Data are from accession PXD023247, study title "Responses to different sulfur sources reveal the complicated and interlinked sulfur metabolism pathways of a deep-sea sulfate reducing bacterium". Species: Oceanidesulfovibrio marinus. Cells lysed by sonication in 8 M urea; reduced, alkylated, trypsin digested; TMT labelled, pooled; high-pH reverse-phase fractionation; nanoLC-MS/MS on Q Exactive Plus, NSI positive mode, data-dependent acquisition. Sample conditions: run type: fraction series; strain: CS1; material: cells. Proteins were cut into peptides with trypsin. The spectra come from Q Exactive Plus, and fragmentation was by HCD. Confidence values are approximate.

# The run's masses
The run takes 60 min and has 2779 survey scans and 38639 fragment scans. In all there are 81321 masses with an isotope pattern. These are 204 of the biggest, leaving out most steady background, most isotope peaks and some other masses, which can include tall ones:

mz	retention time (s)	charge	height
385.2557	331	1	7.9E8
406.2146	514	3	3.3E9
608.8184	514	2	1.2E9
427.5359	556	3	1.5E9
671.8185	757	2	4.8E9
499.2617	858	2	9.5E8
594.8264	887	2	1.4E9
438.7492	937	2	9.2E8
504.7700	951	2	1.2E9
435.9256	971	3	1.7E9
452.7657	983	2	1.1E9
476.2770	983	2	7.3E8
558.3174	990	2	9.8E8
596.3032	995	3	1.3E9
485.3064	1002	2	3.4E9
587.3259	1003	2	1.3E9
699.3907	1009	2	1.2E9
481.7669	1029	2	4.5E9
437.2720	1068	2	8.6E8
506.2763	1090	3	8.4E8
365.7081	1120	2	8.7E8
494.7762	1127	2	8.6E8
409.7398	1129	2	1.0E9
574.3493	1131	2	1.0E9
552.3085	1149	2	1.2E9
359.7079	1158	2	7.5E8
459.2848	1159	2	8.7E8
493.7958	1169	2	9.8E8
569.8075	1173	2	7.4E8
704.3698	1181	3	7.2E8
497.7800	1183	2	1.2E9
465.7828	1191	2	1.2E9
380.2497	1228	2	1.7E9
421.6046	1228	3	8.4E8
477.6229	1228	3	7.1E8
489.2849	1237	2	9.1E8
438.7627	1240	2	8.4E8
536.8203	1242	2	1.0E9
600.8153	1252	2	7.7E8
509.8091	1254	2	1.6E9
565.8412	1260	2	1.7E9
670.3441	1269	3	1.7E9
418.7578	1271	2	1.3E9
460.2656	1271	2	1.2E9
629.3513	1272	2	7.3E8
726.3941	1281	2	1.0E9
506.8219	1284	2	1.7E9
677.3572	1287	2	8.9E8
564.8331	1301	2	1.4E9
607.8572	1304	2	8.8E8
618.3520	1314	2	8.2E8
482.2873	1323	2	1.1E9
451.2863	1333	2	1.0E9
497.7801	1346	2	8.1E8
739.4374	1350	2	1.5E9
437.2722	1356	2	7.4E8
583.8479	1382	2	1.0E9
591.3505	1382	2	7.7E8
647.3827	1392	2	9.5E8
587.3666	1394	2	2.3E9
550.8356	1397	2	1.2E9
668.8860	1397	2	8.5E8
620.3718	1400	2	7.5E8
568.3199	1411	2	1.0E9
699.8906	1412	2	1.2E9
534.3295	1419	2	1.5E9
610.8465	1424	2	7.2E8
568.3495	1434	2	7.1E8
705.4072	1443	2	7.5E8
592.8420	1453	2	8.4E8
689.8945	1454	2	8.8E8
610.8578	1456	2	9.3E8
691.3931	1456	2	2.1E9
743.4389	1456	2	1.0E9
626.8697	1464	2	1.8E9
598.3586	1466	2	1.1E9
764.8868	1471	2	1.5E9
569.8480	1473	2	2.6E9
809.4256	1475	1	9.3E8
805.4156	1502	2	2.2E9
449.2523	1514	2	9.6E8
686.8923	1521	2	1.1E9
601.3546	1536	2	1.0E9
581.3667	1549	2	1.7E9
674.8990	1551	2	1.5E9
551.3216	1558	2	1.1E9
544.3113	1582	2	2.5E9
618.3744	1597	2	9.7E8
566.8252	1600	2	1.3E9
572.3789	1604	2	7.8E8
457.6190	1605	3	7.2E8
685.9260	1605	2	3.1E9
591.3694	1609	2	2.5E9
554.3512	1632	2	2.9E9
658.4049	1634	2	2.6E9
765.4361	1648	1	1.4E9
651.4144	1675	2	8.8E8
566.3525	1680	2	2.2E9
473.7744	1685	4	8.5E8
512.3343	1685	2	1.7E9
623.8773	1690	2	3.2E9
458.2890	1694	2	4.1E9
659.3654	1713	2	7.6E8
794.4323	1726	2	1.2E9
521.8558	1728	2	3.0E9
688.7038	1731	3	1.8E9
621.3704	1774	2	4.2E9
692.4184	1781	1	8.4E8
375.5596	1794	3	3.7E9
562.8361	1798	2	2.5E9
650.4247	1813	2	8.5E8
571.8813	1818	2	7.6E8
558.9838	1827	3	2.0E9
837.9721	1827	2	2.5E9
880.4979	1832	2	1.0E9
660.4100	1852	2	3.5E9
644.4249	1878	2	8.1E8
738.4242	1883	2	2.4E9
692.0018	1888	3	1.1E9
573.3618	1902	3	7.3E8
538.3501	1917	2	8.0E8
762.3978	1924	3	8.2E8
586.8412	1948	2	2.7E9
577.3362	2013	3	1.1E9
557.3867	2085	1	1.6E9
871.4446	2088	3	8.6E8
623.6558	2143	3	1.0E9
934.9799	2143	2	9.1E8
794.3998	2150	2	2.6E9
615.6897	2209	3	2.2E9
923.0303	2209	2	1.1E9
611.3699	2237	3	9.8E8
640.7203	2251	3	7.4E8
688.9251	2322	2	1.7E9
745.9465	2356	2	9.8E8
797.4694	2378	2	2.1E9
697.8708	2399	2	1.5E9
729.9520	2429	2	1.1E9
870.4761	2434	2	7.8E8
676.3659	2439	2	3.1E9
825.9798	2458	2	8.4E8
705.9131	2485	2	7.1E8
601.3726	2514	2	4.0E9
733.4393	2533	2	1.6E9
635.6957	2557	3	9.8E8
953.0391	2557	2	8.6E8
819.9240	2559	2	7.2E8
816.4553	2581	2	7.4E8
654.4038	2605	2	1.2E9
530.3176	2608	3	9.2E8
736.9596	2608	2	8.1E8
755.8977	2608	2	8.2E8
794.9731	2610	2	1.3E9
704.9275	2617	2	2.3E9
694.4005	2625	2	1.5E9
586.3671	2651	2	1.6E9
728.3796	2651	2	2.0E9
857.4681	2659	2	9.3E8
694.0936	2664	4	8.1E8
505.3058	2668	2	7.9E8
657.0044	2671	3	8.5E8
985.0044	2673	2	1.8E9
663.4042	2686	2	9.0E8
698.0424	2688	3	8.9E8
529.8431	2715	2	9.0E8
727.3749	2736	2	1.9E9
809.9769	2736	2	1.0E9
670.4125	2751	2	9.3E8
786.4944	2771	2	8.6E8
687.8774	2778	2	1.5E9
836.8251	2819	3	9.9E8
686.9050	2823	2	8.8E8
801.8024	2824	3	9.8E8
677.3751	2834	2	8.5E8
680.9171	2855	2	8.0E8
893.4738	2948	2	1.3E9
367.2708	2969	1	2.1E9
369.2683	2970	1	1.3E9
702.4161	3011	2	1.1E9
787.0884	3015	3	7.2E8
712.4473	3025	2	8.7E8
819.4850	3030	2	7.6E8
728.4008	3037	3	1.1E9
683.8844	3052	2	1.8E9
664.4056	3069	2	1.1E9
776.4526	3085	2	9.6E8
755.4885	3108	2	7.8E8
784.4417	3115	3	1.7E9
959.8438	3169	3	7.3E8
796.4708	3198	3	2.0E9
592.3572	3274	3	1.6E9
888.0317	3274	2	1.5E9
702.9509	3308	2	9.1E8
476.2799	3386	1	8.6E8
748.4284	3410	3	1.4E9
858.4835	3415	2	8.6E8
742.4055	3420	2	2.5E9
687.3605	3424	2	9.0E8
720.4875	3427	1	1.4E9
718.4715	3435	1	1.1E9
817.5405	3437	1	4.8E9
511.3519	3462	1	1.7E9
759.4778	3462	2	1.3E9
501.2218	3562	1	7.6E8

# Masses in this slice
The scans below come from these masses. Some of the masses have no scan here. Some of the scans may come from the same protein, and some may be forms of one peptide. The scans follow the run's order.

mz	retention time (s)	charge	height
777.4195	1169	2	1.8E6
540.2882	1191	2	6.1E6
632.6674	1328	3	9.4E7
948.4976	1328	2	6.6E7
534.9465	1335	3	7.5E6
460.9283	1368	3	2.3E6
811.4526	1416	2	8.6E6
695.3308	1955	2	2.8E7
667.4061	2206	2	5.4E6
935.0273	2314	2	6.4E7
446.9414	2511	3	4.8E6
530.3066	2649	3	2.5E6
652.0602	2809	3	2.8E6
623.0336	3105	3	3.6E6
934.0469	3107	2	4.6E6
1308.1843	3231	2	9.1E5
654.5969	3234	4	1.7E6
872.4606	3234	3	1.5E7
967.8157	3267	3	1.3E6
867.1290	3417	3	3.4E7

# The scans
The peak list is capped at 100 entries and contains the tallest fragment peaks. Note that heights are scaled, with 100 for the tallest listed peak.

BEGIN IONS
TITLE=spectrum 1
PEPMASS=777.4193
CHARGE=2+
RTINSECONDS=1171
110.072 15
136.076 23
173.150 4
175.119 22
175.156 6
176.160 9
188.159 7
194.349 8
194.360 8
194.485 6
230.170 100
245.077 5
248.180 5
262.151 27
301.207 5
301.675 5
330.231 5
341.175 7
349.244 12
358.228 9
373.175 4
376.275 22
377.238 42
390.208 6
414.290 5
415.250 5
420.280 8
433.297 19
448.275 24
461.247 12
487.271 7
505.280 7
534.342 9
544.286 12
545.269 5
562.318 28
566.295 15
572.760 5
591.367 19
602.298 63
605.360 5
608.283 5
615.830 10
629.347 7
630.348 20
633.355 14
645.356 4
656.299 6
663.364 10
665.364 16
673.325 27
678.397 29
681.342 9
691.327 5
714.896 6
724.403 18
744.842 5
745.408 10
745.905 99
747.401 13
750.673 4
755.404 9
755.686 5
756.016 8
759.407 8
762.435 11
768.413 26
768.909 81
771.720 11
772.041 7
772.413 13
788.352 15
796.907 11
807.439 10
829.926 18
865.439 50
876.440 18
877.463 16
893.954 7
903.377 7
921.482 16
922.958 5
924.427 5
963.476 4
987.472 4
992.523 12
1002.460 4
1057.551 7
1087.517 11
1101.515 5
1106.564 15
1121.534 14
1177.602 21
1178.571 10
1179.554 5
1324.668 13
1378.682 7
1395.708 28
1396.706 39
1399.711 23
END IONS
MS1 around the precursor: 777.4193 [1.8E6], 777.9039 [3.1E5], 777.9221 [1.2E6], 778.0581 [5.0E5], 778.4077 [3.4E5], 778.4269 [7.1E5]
Possible sequences:
- [+229.1629]-FANANESGTGK[+229.1629]	firm
Assignments: 230.170 [intact tag], 349.244 [a1], 376.275 [y1], 377.238 [b1], 420.280 [a2], 433.297 [y2], 448.275 [b2], 461.247 [y7(2+)], 534.342 [y3], 545.269 [y9-NH3(2+)], 562.318 [b3], 591.367 [y4], 605.360 [a4], 633.355 [b4], 678.397 [y5], 747.401 [b5], 768.413 [parent-H2O(2+)], 768.909 [parent-NH3(2+)], 807.439 [y6], 876.440 [b6], 921.482 [y7], 963.476 [b7], 992.523 [y8], 1106.564 [y9], 1121.534 [b9], 1177.602 [y10], 1178.571 [b10]

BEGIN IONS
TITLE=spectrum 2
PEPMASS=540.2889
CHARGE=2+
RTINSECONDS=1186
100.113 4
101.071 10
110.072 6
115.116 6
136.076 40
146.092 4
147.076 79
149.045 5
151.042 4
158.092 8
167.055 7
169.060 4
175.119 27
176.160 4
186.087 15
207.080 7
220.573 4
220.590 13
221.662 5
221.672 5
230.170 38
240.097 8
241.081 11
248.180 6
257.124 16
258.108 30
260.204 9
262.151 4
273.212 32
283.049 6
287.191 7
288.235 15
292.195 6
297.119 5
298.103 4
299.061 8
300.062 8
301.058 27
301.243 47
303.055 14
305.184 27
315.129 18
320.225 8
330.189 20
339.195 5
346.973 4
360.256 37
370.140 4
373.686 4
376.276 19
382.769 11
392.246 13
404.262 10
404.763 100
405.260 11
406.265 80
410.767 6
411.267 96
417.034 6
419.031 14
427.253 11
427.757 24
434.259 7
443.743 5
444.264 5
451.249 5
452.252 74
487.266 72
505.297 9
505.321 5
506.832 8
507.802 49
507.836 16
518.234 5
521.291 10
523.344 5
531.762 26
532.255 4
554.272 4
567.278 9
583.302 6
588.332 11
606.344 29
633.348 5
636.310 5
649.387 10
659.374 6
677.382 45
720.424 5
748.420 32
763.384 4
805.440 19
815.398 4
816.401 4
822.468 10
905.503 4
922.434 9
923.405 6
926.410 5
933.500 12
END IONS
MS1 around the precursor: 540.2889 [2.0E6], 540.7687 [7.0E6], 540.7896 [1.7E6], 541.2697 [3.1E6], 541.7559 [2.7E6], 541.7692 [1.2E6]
Possible sequences:
- [+229.1629]-GFATAAGQQ	firm
Assignments: 101.071 [Q immonium], 147.076 [y1], 230.170 [intact tag], 257.124 [y2-H2O], 258.108 [y2-NH3], 287.191 [b1], 315.129 [y3-NH3], 406.265 [a2], 434.259 [b2], 505.297 [b3], 588.332 [b4-H2O], 606.344 [b4], 649.387 [a5], 659.374 [b5-H2O], 677.382 [b5], 720.424 [a6], 748.420 [b6], 805.440 [b7], 905.503 [a8], 933.500 [b8]

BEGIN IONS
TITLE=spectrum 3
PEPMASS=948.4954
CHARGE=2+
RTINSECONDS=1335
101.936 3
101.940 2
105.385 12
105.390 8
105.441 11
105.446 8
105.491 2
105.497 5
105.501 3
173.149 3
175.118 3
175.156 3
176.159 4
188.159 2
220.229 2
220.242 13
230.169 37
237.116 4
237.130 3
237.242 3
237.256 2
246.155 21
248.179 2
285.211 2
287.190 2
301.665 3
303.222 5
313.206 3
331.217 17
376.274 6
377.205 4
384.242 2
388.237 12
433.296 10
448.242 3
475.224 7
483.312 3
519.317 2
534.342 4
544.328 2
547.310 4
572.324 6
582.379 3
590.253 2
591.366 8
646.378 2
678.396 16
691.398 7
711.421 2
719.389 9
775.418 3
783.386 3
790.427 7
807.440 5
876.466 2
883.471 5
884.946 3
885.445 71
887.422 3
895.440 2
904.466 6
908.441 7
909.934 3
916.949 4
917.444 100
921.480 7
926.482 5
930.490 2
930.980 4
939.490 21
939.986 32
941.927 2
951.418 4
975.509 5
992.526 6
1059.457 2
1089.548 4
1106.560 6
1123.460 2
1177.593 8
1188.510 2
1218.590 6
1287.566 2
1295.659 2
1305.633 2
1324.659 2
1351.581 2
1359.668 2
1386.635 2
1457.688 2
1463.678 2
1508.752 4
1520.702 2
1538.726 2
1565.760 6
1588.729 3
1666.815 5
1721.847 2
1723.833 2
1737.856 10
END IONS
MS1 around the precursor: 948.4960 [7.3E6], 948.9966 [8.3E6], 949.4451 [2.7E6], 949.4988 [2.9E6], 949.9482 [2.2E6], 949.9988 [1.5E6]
Compared with scan 1, the neutral mass is about 342.15 Da heavier. Recurring here: scan 1's y3, y4, y5, y6, y7, y8, y9 and y10. Moved by the same mass: scan 1's b1 to 719.389 (b5 here), b2 to 790.427 (b6 here), b3 to 904.466 (b7 here), b4 to 975.509 (b8 here), b5 to 1089.548 (b9 here).
Possible sequences:
- [+229.1629]-TGPSFANANESGTGK[+229.1629]	firm
Assignments: 230.169 [intact tag], 303.222 [a1], 331.217 [b1], 376.274 [y1], 388.237 [b2], 433.296 [y2], 534.342 [y3], 544.328 [a4], 572.324 [b4], 591.366 [y4], 678.396 [y5], 691.398 [a5], 719.389 [b5], 783.386 [y14(2+)], 790.427 [b6], 807.440 [y6], 904.466 [b7], 921.480 [y7], 939.490 [parent-H2O(2+)], 939.986 [parent-NH3(2+)], 975.509 [b8], 992.526 [y8], 1089.548 [b9], 1106.560 [y9], 1177.593 [y10], 1218.590 [b10], 1305.633 [b11], 1324.659 [y11], 1463.678 [b13], 1508.752 [y13], 1520.702 [b14], 1565.760 [y14]

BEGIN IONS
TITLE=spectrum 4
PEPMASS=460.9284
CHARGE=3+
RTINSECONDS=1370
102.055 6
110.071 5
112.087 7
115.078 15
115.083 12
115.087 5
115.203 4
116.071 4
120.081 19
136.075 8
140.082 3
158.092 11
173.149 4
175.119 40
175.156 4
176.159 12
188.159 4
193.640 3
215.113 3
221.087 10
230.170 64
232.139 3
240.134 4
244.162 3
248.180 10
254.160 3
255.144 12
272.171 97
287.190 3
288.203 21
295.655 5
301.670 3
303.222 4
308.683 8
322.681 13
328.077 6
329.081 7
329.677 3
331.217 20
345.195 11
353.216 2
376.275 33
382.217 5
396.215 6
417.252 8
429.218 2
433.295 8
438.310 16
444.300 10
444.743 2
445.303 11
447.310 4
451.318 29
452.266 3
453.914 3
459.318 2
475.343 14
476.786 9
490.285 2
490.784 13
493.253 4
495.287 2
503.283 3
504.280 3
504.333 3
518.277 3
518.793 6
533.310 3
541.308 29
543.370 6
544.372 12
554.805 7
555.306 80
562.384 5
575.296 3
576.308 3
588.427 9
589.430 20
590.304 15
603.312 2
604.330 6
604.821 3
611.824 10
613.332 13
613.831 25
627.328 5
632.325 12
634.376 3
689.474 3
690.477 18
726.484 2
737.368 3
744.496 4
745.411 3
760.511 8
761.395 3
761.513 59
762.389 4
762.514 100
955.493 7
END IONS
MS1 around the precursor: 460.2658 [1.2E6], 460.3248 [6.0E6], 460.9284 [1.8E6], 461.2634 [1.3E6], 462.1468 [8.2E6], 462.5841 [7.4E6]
Possible sequences:
- [+229.1629]-DMK[+229.1629]FEPR	fair
Assignments: 102.055 [E immonium], 112.087 [R-NH3 immonium], 120.081 [F immonium], 158.092 [y1-NH3], 175.119 [y1], 230.170 [intact tag], 254.160 [y2-H2O], 255.144 [y2-NH3], 272.171 [y2], 345.195 [b1], 417.252 [b3(2+)], 490.784 [b4(2+)], 518.793 [y6(2+)], 555.306 [b5(2+)], 634.376 [K[+229.1629]FE internal]

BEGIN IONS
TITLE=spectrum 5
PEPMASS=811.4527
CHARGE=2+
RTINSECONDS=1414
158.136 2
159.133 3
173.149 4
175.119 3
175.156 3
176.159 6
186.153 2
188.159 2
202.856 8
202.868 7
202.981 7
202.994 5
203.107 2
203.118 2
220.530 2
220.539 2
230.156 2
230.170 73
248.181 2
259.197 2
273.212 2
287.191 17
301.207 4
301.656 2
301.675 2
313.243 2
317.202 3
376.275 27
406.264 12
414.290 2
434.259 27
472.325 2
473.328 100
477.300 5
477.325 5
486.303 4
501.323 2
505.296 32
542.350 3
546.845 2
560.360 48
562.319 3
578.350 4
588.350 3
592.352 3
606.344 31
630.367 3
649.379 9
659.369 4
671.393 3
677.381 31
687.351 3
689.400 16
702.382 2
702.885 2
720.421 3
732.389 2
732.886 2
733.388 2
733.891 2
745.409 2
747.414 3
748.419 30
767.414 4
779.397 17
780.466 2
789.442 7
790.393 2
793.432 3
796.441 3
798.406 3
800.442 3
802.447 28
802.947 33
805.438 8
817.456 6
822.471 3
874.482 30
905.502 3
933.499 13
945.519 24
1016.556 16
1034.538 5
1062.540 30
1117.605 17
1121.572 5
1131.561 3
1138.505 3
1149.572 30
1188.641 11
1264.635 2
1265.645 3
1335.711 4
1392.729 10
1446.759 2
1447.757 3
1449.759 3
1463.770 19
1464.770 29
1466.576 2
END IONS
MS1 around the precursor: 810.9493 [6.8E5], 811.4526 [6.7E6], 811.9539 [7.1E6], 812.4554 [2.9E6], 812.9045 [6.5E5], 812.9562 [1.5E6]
Relative to scan 2, this peptide measures about 542.33 Da heavier. Recurring here: that scan's b1, b2, b3, b4, b5, b6, b7 and b8. Moved by the same mass: that scan's y1 to 689.400 (y4 here).
Possible sequences:
- [+229.1629]-GFATAAGQQ[+0.9840]SPK[+229.1629]	firm
Assignments: 230.170 [intact tag], 259.197 [a1], 287.191 [b1], 376.275 [y1], 406.264 [a2], 434.259 [b2], 473.328 [y2], 477.300 [a3], 505.296 [b3], 542.350 [y3-H2O], 560.360 [y3], 578.350 [a4], 606.344 [b4], 659.369 [b5-H2O], 671.393 [y4-H2O], 677.381 [b5], 689.400 [y4], 720.421 [a6], 748.419 [b6], 802.447 [parent-H2O(2+)], 802.947 [parent-H2O(2+) isotope], 805.438 [b7], 817.456 [y5], 874.482 [y6], 905.502 [a8], 933.499 [b8], 945.519 [y7], 1016.556 [y8], 1034.538 [a9], 1062.540 [b9], 1117.605 [y9], 1121.572 [a10], 1131.561 [b10-H2O], 1149.572 [b10], 1188.641 [y10], 1335.711 [y11]

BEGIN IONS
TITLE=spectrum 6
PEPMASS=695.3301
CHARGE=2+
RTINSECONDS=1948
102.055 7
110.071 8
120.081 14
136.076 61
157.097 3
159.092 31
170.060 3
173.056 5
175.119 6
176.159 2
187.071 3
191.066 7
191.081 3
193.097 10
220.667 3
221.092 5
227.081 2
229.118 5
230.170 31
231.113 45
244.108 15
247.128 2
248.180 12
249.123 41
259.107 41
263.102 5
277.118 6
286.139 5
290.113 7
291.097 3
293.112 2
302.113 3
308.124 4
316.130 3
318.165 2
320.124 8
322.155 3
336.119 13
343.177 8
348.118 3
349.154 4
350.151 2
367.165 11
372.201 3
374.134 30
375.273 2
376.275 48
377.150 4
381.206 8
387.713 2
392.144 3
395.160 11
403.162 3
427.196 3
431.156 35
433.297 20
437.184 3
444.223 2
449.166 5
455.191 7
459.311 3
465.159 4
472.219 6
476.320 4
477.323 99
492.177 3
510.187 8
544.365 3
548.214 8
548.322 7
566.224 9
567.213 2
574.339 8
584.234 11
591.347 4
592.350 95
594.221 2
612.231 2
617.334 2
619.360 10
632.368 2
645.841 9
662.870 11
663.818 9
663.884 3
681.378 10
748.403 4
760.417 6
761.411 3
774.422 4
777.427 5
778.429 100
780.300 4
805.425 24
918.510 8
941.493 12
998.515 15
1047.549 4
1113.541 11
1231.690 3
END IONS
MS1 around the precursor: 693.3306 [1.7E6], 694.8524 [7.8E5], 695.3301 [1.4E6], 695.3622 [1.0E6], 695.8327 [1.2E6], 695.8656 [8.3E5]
Possible sequences:
- EFDGYWDTK[+229.1629]	firm
Assignments: 102.055 [a1], 120.081 [F immonium], 136.076 [Y immonium], 159.092 [W immonium], 173.056 [DG internal], 193.097 [GY-CO internal], 221.092 [GY internal], 230.170 [intact tag], 249.123 [a2], 259.107 [b2-H2O], 263.102 [FD internal], 277.118 [b2], 302.113 [WD internal], 320.124 [FDG internal], 322.155 [YW-CO internal], 336.119 [DGY internal], 350.151 [YW internal], 374.134 [b3-H2O], 376.275 [y1], 381.206 [y4-NH3(2+)], 392.144 [b3], 403.162 [WDT internal], 431.156 [b4-H2O], 449.166 [b4], 459.311 [y2-H2O], 477.323 [y2], 566.224 [YWDT internal], 574.339 [y3-H2O], 584.234 [a5], 592.350 [y3], 594.221 [b5-H2O], 612.231 [b5], 760.417 [y4-H2O], 778.429 [y4], 780.300 [b6-H2O], 941.493 [y5], 998.515 [y6], 1113.541 [y7]

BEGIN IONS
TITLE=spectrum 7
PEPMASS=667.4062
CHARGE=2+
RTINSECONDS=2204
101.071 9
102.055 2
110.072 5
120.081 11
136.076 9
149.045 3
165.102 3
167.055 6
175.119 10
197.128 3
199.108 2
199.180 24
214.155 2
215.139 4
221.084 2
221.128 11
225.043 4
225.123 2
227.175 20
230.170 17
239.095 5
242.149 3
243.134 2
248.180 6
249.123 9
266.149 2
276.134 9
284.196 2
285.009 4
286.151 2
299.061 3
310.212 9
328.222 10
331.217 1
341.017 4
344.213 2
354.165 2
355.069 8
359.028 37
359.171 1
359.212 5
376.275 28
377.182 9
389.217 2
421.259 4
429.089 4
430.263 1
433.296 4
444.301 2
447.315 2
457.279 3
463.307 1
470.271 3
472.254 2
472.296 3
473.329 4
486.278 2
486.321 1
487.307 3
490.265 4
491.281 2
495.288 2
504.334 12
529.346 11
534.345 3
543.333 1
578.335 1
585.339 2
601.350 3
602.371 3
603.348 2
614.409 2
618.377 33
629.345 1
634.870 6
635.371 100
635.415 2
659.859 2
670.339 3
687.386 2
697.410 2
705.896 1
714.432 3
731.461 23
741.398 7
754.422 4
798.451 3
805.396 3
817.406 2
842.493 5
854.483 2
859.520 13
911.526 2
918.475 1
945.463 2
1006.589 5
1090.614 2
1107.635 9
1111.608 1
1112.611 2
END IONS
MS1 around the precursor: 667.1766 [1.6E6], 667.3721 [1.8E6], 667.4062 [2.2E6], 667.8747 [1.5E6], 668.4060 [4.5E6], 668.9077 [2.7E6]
Possible sequences:
- IITFQLNQK[+229.1629]	firm
Assignments: 101.071 [Q immonium], 120.081 [F immonium], 199.180 [a2], 227.175 [b2], 230.170 [intact tag], 310.212 [b3-H2O], 328.222 [b3], 359.171 [TFQ-H2O internal], 376.275 [y1], 377.182 [TFQ internal], 389.217 [FQL internal], 430.263 [y5(2+)], 457.279 [b4-H2O], 486.321 [y2-H2O], 487.307 [y2-NH3], 490.265 [ITFQ internal], 495.288 [y6-NH3(2+)], 504.334 [y2], 585.339 [b5-H2O], 601.350 [y3-NH3], 603.348 [b5], 618.377 [y3], 714.432 [y4-NH3], 731.461 [y4], 842.493 [y5-NH3], 859.520 [y5], 1006.589 [y6], 1090.614 [y7-NH3], 1107.635 [y7]

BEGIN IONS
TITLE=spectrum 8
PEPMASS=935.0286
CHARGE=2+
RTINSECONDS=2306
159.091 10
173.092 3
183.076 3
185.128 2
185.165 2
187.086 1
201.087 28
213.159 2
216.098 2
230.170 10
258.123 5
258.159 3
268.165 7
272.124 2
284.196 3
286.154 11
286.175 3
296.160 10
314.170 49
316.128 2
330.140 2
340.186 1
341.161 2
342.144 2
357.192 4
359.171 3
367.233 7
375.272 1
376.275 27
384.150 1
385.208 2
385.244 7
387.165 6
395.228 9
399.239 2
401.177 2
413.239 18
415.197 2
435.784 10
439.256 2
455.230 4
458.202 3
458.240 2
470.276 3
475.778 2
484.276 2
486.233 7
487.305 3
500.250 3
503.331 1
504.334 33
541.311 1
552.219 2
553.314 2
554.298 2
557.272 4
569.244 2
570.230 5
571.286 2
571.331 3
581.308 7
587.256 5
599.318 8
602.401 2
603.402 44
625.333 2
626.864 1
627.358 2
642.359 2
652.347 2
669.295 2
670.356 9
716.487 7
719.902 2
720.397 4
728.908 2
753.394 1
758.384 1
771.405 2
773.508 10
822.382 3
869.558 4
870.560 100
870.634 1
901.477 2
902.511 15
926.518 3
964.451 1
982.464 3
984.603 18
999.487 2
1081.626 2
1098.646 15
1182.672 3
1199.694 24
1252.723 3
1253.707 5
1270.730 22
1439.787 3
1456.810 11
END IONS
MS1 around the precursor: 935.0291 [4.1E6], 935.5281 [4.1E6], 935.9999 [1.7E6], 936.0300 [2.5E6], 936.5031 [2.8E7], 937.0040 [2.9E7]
Possible sequences:
- EAIVWATNNPGIVQK[+229.1629]	firm
Assignments: 159.091 [W immonium], 173.092 [a2], 183.076 [b2-H2O], 185.128 [AI internal], 185.165 [IV-CO internal], 201.087 [b2], 213.159 [IV internal], 216.098 [TN internal], 230.170 [intact tag], 258.123 [WA internal], 258.159 [VW-CO internal], 268.165 [PGI internal], 284.196 [AIV internal], 286.154 [VW internal], 286.175 [a3], 296.160 [b3-H2O], 314.170 [b3], 330.140 [TNN internal], 341.161 [WAT-H2O internal], 357.192 [VWA internal], 359.171 [WAT internal], 367.233 [PGIV internal], 376.275 [y1], 385.244 [a4], 395.228 [b4-H2O], 399.239 [IVW internal], 401.177 [ATNN internal], 413.239 [b4], 458.240 [VWAT internal], 470.276 [AIVW internal], 487.305 [y2-NH3], 504.334 [y2], 541.311 [y8-NH3(2+)], 581.308 [b5-H2O], 599.318 [b5], 603.402 [y3], 626.864 [y10-H2O(2+)], 627.358 [y10-NH3(2+)], 642.359 [a6], 652.347 [b6-H2O], 670.356 [b6], 716.487 [y4], 719.902 [y11-H2O(2+)], 720.397 [y11-NH3(2+)], 728.908 [y11(2+)], 753.394 [b7-H2O], 771.405 [b7], 773.508 [y5], 870.560 [y6], 926.518 [parent-NH3(2+)], 982.464 [b9-NH3], 984.603 [y7], 999.487 [b9], 1081.626 [y8-NH3], 1098.646 [y8], 1182.672 [y9-NH3], 1199.694 [y9], 1252.723 [y10-H2O], 1253.707 [y10-NH3], 1270.730 [y10], 1439.787 [y11-NH3], 1456.810 [y11]

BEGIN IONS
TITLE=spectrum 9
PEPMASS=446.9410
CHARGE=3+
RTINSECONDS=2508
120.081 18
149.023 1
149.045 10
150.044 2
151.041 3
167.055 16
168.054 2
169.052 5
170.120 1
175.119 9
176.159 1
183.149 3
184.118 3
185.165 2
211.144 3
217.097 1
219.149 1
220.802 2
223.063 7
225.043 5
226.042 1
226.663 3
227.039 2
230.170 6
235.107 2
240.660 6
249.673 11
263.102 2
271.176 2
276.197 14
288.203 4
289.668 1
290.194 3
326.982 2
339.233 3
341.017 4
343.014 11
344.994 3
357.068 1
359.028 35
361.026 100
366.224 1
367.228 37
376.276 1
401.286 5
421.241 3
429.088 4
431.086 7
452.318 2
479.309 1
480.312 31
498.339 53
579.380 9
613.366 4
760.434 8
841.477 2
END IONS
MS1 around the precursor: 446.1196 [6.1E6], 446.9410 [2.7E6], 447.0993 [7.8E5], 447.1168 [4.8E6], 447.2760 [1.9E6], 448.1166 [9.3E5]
Possible sequences:
- [+229.1629]-HLVFDPLIR	firm
Assignments: 120.081 [F immonium], 175.119 [y1], 183.149 [PL-CO internal], 184.118 [b1(2+)], 211.144 [PL internal], 230.170 [intact tag], 235.107 [FD-CO internal], 240.660 [b2(2+)], 249.673 [y4(2+)], 263.102 [FD internal], 271.176 [y2-NH3], 288.203 [y2], 290.194 [b3(2+)], 339.233 [a1], 367.228 [b1], 401.286 [y3], 421.241 [b5(2+)], 452.318 [a2], 480.312 [b2], 498.339 [y4], 579.380 [b3], 613.366 [y5], 760.434 [y6], 841.477 [b5]

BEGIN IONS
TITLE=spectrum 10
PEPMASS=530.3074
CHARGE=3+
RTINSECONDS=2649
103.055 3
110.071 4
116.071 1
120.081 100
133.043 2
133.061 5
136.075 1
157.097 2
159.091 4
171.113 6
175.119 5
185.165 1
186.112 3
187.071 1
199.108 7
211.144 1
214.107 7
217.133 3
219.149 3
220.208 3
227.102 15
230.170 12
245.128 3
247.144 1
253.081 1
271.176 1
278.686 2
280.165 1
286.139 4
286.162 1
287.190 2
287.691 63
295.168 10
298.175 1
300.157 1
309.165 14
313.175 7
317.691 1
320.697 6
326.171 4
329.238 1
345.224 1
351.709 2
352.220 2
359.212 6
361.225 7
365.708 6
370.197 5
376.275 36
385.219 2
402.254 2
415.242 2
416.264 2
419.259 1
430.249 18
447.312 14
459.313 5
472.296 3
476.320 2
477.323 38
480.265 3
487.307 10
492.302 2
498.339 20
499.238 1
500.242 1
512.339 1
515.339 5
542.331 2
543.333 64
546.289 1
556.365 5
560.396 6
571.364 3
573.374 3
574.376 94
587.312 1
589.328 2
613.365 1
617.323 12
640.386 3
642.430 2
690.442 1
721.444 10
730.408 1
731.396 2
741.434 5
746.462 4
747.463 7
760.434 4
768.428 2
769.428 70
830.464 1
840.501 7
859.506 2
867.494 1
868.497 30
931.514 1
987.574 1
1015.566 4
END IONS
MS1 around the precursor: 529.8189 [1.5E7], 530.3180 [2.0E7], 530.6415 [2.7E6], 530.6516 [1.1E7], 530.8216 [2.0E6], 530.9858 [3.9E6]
Relative to scan 9, the neutral mass is about 250.10 Da heavier. Recurring here: that scan's y1, y4, y5 and y6. Shifted by that mass, divided by the ion's charge: that scan's b1 to 617.323 (b3 here), b1(2+) to 309.165 (b3(2+) here), b2 to 730.408 (b4 here), b2(2+) to 365.708 (b4(2+) here), b3(2+) to 415.242 (b5(2+) here).
Possible sequences:
- [+229.1629]-YSHLVFDPLIR	tentative
Assignments: 110.071 [H immonium], 120.081 [F immonium], 136.075 [Y immonium], 175.119 [y1], 230.170 [intact tag], 271.176 [y2-NH3], 300.157 [b3-H2O(2+)], 309.165 [b3(2+)], 326.171 [DPL internal], 365.708 [b4(2+)], 415.242 [b5(2+)], 480.265 [b2], 498.339 [y4], 546.289 [b7(2+)], 589.328 [a3], 613.365 [y5], 617.323 [b3], 730.408 [b4], 760.434 [y6], 859.506 [y7]

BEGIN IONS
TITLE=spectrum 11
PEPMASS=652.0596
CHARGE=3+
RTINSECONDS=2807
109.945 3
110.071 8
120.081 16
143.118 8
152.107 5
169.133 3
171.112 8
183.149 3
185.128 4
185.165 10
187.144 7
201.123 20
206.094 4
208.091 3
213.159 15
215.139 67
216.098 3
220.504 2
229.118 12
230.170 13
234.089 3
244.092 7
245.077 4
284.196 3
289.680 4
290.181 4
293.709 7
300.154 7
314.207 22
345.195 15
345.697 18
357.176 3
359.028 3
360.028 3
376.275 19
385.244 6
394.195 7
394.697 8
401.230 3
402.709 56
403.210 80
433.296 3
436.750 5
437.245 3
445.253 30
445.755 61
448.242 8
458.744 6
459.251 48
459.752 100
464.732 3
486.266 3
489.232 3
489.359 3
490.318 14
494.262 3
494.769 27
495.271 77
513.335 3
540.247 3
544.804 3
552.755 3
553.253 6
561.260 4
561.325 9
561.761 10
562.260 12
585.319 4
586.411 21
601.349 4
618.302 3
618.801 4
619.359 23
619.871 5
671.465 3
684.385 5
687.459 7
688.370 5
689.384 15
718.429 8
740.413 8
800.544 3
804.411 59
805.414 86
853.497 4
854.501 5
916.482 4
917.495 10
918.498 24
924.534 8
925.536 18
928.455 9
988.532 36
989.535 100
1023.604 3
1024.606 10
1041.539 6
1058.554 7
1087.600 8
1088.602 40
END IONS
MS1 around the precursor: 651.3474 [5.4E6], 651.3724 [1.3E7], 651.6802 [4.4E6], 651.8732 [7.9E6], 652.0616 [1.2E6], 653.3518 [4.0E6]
Possible sequences:
- [+229.1629]-SPGNVDEIILTPIK[+229.1629]	good
Assignments: 230.170 [intact tag], 293.709 [y3(2+)], 376.275 [y1], 489.359 [y2], 585.319 [b4], 586.411 [y3], 684.385 [b5], 687.459 [y4], 800.544 [y5], 928.455 [b7], 1041.539 [b8]

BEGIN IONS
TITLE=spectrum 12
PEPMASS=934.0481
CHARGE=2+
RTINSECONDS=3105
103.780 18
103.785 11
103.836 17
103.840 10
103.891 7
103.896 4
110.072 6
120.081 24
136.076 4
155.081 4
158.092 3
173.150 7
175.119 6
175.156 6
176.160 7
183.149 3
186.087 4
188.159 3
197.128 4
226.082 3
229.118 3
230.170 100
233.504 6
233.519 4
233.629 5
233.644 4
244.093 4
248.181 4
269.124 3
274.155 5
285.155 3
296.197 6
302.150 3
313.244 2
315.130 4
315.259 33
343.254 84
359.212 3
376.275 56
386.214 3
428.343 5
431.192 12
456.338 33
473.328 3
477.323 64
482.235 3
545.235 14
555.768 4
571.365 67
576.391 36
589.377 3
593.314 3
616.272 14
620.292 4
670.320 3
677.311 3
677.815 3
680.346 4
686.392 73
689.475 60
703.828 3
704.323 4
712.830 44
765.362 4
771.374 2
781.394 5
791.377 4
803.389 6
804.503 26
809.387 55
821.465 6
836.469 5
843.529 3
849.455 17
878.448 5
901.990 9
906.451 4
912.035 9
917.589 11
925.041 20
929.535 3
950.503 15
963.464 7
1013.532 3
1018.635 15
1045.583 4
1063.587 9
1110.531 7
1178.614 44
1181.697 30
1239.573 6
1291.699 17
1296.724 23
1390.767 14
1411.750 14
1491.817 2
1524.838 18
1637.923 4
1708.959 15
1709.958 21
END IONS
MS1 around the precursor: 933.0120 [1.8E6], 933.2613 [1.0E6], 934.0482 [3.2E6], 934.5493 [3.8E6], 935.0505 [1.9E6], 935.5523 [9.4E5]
Possible sequences:
- [+229.1629]-IIDDYTIDIVTK[+229.1629]	firm
Assignments: 136.076 [Y immonium], 229.118 [ID internal], 230.170 [intact tag], 315.259 [a1], 343.254 [b1], 376.275 [y1], 428.343 [a2], 456.338 [b2], 477.323 [y2], 571.365 [b3], 576.391 [y3], 686.392 [b4], 689.475 [y4], 804.503 [y5], 821.465 [a5], 849.455 [b5], 917.589 [y6], 925.041 [parent-H2O(2+)], 950.503 [b6], 1018.635 [y7], 1045.583 [b7-H2O], 1063.587 [b7], 1178.614 [b8], 1181.697 [y8], 1291.699 [b9], 1296.724 [y9], 1390.767 [b10], 1411.750 [y10], 1491.817 [b11], 1524.838 [y11]

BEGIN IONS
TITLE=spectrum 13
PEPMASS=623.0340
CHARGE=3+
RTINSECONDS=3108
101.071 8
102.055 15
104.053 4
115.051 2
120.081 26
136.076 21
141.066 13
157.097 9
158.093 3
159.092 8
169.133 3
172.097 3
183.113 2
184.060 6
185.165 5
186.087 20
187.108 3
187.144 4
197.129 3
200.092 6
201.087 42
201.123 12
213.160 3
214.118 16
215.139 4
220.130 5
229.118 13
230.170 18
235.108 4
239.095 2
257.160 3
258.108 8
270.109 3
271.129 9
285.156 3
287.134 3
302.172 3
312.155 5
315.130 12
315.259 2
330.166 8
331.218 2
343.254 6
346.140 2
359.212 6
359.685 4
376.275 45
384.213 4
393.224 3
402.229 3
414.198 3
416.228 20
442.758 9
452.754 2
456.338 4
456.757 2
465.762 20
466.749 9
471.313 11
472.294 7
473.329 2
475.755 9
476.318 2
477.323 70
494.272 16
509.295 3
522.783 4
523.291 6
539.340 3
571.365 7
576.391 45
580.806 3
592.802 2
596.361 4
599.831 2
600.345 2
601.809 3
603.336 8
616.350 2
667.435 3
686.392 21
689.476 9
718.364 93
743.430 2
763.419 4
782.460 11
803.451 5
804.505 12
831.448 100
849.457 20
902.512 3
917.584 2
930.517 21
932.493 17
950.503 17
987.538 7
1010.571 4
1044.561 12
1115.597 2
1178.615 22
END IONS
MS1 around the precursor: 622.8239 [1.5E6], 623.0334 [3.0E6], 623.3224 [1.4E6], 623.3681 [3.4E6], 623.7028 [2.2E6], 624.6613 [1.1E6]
The same neutral mass as scan 12, in a different charge state and at about the same time. Recurring here: scan 12's b6, b8, y1, y2, y3, y4, y5 and y6.
Possible sequences:
- [+229.1629]-IIDDYTIDIVTK[+229.1629]	firm
Assignments: 136.076 [Y immonium], 230.170 [intact tag], 312.155 [TID-H2O internal], 315.259 [a1], 330.166 [TID internal], 343.254 [b1], 376.275 [y1], 456.338 [b2], 477.323 [y2], 571.365 [b3], 576.391 [y3], 686.392 [b4], 689.476 [y4], 804.505 [y5], 831.448 [b5-H2O], 849.457 [b5], 917.584 [y6], 932.493 [b6-H2O], 950.503 [b6], 1178.615 [b8]

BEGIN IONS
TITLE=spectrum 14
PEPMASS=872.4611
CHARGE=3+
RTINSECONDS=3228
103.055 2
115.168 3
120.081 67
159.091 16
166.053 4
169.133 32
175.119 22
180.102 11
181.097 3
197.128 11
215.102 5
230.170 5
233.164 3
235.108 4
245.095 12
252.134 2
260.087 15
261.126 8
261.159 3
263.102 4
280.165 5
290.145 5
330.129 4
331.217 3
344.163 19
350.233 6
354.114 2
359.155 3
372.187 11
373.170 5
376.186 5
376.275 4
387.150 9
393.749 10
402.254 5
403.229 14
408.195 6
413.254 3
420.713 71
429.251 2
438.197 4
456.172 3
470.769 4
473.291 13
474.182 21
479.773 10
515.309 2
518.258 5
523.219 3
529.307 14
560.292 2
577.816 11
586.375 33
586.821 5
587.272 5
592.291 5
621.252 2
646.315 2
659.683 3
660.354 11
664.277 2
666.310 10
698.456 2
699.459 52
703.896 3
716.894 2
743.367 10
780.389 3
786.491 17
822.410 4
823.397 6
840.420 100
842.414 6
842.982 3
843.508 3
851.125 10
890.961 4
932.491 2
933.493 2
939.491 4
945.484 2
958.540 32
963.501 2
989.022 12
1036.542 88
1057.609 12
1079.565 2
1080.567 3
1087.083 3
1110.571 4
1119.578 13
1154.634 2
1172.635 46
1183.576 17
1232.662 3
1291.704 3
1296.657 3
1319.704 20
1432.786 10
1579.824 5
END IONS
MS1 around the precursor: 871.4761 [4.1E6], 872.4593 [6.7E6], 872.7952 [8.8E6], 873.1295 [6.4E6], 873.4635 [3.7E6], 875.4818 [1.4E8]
Possible sequences:
- [+229.1629]-TAALLSGDVDFIM[+15.9949]PVPPQDLDR	firm
Assignments: 120.081 [F immonium], 169.133 [PV-CO internal], 175.119 [y1], 197.128 [PV internal], 215.102 [DV internal], 230.170 [intact tag], 233.164 [FI-CO internal], 235.108 [DF-CO internal], 245.095 [M[+15.9949]P internal], 260.087 [SGD internal], 261.126 [IM[+15.9949] internal], 261.159 [FI internal], 263.102 [DF internal], 290.145 [y2], 330.129 [DVD internal], 331.217 [b1], 344.163 [M[+15.9949]PV internal], 359.155 [SGDV internal], 372.187 [y6(2+)], 373.170 [LSGD internal], 376.186 [DFI internal], 387.150 [GDVD internal], 402.254 [b2], 403.229 [y3], 408.195 [FIM[+15.9949] internal], 420.713 [y7(2+)], 438.197 [PPQD internal], 473.291 [b3], 518.258 [y4], 523.219 [DFIM[+15.9949] internal], 560.292 [y10-CH4SO(2+)], 586.375 [b4], 592.291 [y10(2+)], 646.315 [y5], 666.310 [PPQDLD internal], 699.459 [b5], 743.367 [y6], 786.491 [b6], 822.410 [y7-H2O], 823.397 [y7-NH3], 840.420 [y7], 843.508 [b7], 851.125 [parent-CH4SO(3+)], 939.491 [y8], 958.540 [b8], 1036.542 [y9], 1057.609 [b9], 1119.578 [y10-CH4SO], 1154.634 [b10-H2O], 1172.635 [b10], 1183.576 [y10], 1232.662 [y11-CH4SO], 1291.704 [a11], 1296.657 [y11], 1319.704 [b11], 1432.786 [b12], 1579.824 [b13]

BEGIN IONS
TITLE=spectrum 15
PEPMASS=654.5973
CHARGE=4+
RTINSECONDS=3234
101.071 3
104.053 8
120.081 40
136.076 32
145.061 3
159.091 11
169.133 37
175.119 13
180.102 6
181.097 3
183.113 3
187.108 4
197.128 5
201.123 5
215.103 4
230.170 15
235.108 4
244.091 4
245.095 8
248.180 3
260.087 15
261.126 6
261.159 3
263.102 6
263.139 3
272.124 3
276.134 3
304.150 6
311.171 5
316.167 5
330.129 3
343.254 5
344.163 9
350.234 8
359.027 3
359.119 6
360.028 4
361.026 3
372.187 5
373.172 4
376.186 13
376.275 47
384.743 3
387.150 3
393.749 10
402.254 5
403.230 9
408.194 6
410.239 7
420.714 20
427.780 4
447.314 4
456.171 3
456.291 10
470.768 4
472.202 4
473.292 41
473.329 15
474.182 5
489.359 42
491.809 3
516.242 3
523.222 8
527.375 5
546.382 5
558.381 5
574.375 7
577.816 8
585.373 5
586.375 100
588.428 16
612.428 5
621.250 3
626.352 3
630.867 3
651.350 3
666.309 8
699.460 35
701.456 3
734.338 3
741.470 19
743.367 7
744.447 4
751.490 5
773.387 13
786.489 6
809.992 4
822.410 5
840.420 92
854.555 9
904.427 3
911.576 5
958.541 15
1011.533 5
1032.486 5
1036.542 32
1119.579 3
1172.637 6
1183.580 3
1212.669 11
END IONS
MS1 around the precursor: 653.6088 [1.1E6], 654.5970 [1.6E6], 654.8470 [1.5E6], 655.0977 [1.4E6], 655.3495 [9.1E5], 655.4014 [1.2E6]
Same neutral mass as scan 14, at another charge and at about the same time. Recurring here: scan 14's y1, y3, y6, y6(2+), y7, y7(2+), y9 and y10.
Possible sequences:
- [+229.1629]-TAALLSGDVDFIM[+15.9949]PVPPQDLDR	firm
Assignments: 101.071 [Q immonium], 104.053 [M immonium], 120.081 [F immonium], 145.061 [SG internal], 169.133 [PV-CO internal], 175.119 [y1], 183.113 [LS-H2O internal], 187.108 [DV-CO internal], 197.128 [PV internal], 201.123 [LS internal], 215.103 [DV internal], 230.170 [intact tag], 235.108 [DF-CO internal], 244.091 [QD internal], 245.095 [M[+15.9949]P internal], 260.087 [SGD internal], 261.126 [IM[+15.9949] internal], 261.159 [FI internal], 263.102 [DF internal], 272.124 [GDV internal], 330.129 [DVD internal], 344.163 [M[+15.9949]PV internal], 372.187 [y6(2+)], 373.172 [LSGD internal], 376.186 [DFI internal], 387.150 [GDVD internal], 402.254 [b2], 403.230 [y3], 408.194 [FIM[+15.9949] internal], 420.714 [y7(2+)], 472.202 [QDLD internal], 473.292 [b3], 523.222 [DFIM[+15.9949] internal], 558.381 [a4], 586.375 [b4], 666.309 [PPQDLD internal], 699.460 [b5], 743.367 [y6], 786.489 [b6], 822.410 [y7-H2O], 840.420 [y7], 958.541 [b8], 1036.542 [y9], 1119.579 [y10-CH4SO], 1172.637 [b10], 1183.580 [y10]

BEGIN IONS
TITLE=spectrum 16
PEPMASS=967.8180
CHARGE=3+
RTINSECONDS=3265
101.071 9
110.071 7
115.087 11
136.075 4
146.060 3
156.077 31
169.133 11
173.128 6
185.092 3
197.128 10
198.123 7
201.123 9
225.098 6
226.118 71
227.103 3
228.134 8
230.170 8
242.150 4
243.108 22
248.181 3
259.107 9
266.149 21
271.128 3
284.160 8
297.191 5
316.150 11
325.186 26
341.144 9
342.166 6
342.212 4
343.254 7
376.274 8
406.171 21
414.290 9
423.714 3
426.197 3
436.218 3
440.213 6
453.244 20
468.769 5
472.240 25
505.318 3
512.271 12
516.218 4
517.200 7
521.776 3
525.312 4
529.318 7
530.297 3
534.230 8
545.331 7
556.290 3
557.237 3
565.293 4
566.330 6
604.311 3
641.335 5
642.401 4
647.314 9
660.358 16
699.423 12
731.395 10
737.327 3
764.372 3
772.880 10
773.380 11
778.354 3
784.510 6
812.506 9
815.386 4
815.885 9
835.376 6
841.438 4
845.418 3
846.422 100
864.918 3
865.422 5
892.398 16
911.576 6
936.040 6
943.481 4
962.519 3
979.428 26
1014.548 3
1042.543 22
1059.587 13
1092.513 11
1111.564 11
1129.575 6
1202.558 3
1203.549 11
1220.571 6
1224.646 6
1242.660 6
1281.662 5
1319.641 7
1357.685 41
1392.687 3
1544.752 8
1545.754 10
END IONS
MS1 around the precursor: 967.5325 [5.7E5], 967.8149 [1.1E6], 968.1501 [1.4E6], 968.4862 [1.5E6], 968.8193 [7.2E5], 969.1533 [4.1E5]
Possible sequences:
- [+229.1629]-LAMDADPVSLDPQVQLSGGMLQYSH	firm
Assignments: 101.071 [Q immonium], 110.071 [H immonium], 136.075 [Y immonium], 156.077 [y1], 169.133 [PV-CO internal], 173.128 [SL-CO internal], 197.128 [PV internal], 198.123 [PQ-CO internal], 201.123 [SL internal], 225.098 [y2-H2O], 226.118 [PQ internal], 228.134 [QV internal], 230.170 [intact tag], 242.150 [QL internal], 243.108 [y2], 259.107 [y4-NH3(2+)], 266.149 [PVS-H2O internal], 284.160 [PVS internal], 316.150 [SLD internal], 325.186 [PQV internal], 341.144 [DPQ internal], 343.254 [b1], 406.171 [y3], 414.290 [b2], 440.213 [DPQV internal], 453.244 [PQVQ internal], 512.271 [PVSLD internal], 516.218 [y4-H2O], 517.200 [y4-NH3], 534.230 [y4], 545.331 [b3], 566.330 [PQVQL internal], 647.314 [y5], 660.358 [b4], 731.395 [b5], 764.372 [y14-NH3(2+)], 772.880 [y14(2+)], 773.380 [y14(2+) isotope], 778.354 [y6], 835.376 [y7], 846.422 [b6], 892.398 [y8], 943.481 [b7], 979.428 [y9], 1014.548 [a8], 1042.543 [b8], 1092.513 [y10], 1111.564 [b9-H2O], 1129.575 [b9], 1202.558 [y11-H2O], 1203.549 [y11-NH3], 1220.571 [y11], 1224.646 [b10-H2O], 1242.660 [b10], 1319.641 [y12], 1357.685 [b11], 1544.752 [y14], 1545.754 [y14 isotope]

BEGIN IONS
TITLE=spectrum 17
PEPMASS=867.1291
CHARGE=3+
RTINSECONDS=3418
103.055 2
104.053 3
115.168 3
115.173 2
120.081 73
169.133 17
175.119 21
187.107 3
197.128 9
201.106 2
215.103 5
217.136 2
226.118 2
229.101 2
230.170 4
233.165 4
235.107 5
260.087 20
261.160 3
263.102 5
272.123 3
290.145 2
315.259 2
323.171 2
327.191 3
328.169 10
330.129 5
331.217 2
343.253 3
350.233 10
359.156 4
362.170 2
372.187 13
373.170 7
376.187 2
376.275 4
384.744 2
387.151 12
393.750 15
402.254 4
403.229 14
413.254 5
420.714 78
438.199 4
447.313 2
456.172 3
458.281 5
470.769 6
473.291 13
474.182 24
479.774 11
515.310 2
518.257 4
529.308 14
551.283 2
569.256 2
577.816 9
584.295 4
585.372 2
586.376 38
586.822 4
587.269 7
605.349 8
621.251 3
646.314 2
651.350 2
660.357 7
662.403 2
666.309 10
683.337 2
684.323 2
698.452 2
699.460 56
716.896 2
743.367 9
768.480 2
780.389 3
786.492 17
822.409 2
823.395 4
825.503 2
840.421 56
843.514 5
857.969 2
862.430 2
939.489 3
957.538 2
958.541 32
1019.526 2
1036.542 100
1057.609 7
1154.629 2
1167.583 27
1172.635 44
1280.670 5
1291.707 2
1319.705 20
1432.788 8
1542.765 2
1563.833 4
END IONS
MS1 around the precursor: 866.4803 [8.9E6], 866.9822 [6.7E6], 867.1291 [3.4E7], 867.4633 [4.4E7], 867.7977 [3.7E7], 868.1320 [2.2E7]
Against scan 15, this peptide measures about 15.99 Da lighter. The peaks in common include that scan's b10, y1, y3, y6, y6(2+), y7, y7(2+) and y9. Shifted by that mass: scan 15's y10 to 1167.583.
Possible sequences:
- [+229.1629]-TAALLSGDVDFIMPVPPQDLDR	firm
Assignments: 104.053 [M immonium], 120.081 [F immonium], 169.133 [PV-CO internal], 175.119 [y1], 187.107 [DV-CO internal], 197.128 [PV internal], 201.106 [MP-CO internal], 215.103 [DV internal], 226.118 [PQ internal], 229.101 [MP internal], 230.170 [intact tag], 233.165 [FI-CO internal], 235.107 [DF-CO internal], 260.087 [SGD internal], 261.160 [FI internal], 263.102 [DF internal], 272.123 [GDV internal], 290.145 [y2], 323.171 [PPQ internal], 328.169 [MPV internal], 330.129 [DVD internal], 331.217 [b1], 359.156 [SGDV internal], 362.170 [VDF internal], 372.187 [y6(2+)], 373.170 [LSGD internal], 376.187 [DFI internal], 387.151 [GDVD internal], 402.254 [b2], 403.229 [y3], 420.714 [y7(2+)], 438.199 [PPQD internal], 473.291 [b3], 518.257 [y4], 551.283 [PPQDL internal], 569.256 [PQDLD internal], 584.295 [y10(2+)], 586.376 [b4], 646.314 [y5], 666.309 [PPQDLD internal], 699.460 [b5], 743.367 [y6], 768.480 [b6-H2O], 786.492 [b6], 822.409 [y7-H2O], 823.395 [y7-NH3], 825.503 [b7-H2O], 840.421 [y7], 843.514 [b7], 939.489 [y8], 958.541 [b8], 1036.542 [y9], 1057.609 [b9], 1154.629 [b10-H2O], 1167.583 [y10], 1172.635 [b10], 1280.670 [y11], 1291.707 [a11], 1319.705 [b11], 1432.788 [b12], 1542.765 [y13], 1563.833 [b13]

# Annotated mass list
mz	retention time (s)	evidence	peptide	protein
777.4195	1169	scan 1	[+229.1629]-FANANESGTGK[+229.1629]	ABC transporter substrate-binding protein (A0A6P1ZEQ2)
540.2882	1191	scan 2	[+229.1629]-GFATAAGQQ	ABC transporter substrate-binding protein (A0A6P1ZEQ2)
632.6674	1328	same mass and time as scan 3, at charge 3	[+229.1629]-TGPSFANANESGTGK[+229.1629]	ABC transporter substrate-binding protein (A0A6P1ZEQ2)
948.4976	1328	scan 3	[+229.1629]-TGPSFANANESGTGK[+229.1629]	ABC transporter substrate-binding protein (A0A6P1ZEQ2)
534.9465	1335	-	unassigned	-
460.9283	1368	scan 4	[+229.1629]-DMK[+229.1629]FEPR (uncertain)	ABC transporter substrate-binding protein (A0A6P1ZEQ2), if the peptide is right
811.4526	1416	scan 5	[+229.1629]-GFATAAGQQ[+0.9840]SPK[+229.1629]	ABC transporter substrate-binding protein (A0A6P1ZEQ2)
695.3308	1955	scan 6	EFDGYWDTK[+229.1629]	ABC transporter substrate-binding protein (A0A6P1ZEQ2)
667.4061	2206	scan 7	IITFQLNQK[+229.1629]	ABC transporter substrate-binding protein (A0A6P1ZEQ2)
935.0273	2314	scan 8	EAIVWATNNPGIVQK[+229.1629]	ABC transporter substrate-binding protein (A0A6P1ZEQ2)
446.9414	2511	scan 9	[+229.1629]-HLVFDPLIR	ABC transporter substrate-binding protein (A0A6P1ZEQ2)
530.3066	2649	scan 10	[+229.1629]-YSHLVFDPLIR (uncertain)	ABC transporter substrate-binding protein (A0A6P1ZEQ2), if the peptide is right
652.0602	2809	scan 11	[+229.1629]-SPGNVDEIILTPIK[+229.1629]	ABC transporter substrate-binding protein (A0A6P1ZEQ2)
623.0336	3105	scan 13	[+229.1629]-IIDDYTIDIVTK[+229.1629]	ABC transporter substrate-binding protein (A0A6P1ZEQ2)
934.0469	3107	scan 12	[+229.1629]-IIDDYTIDIVTK[+229.1629]	ABC transporter substrate-binding protein (A0A6P1ZEQ2)
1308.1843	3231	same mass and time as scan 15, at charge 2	[+229.1629]-TAALLSGDVDFIM[+15.9949]PVPPQDLDR	ABC transporter substrate-binding protein (A0A6P1ZEQ2)
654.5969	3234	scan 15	[+229.1629]-TAALLSGDVDFIM[+15.9949]PVPPQDLDR	ABC transporter substrate-binding protein (A0A6P1ZEQ2)
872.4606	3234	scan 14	[+229.1629]-TAALLSGDVDFIM[+15.9949]PVPPQDLDR	ABC transporter substrate-binding protein (A0A6P1ZEQ2)
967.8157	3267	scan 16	[+229.1629]-LAMDADPVSLDPQVQLSGGMLQYSH	ABC transporter substrate-binding protein (A0A6P1ZEQ2)
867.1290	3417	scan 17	[+229.1629]-TAALLSGDVDFIMPVPPQDLDR	ABC transporter substrate-binding protein (A0A6P1ZEQ2)

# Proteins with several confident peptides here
- Scans 1, 2, 3, 5, 6, 7, 8, 9, 11, 12, 13, 14, 15, 16 and 17: 12 peptides of ABC transporter substrate-binding protein (DQK91_19555, A0A6P1ZEQ2). These scans cover residues 27-59, 128-139, 176-190, 206-228, 234-255, 272-280, 292-306 and 310-321 of its 516 residues. Scans 4 and 10 may belong here too.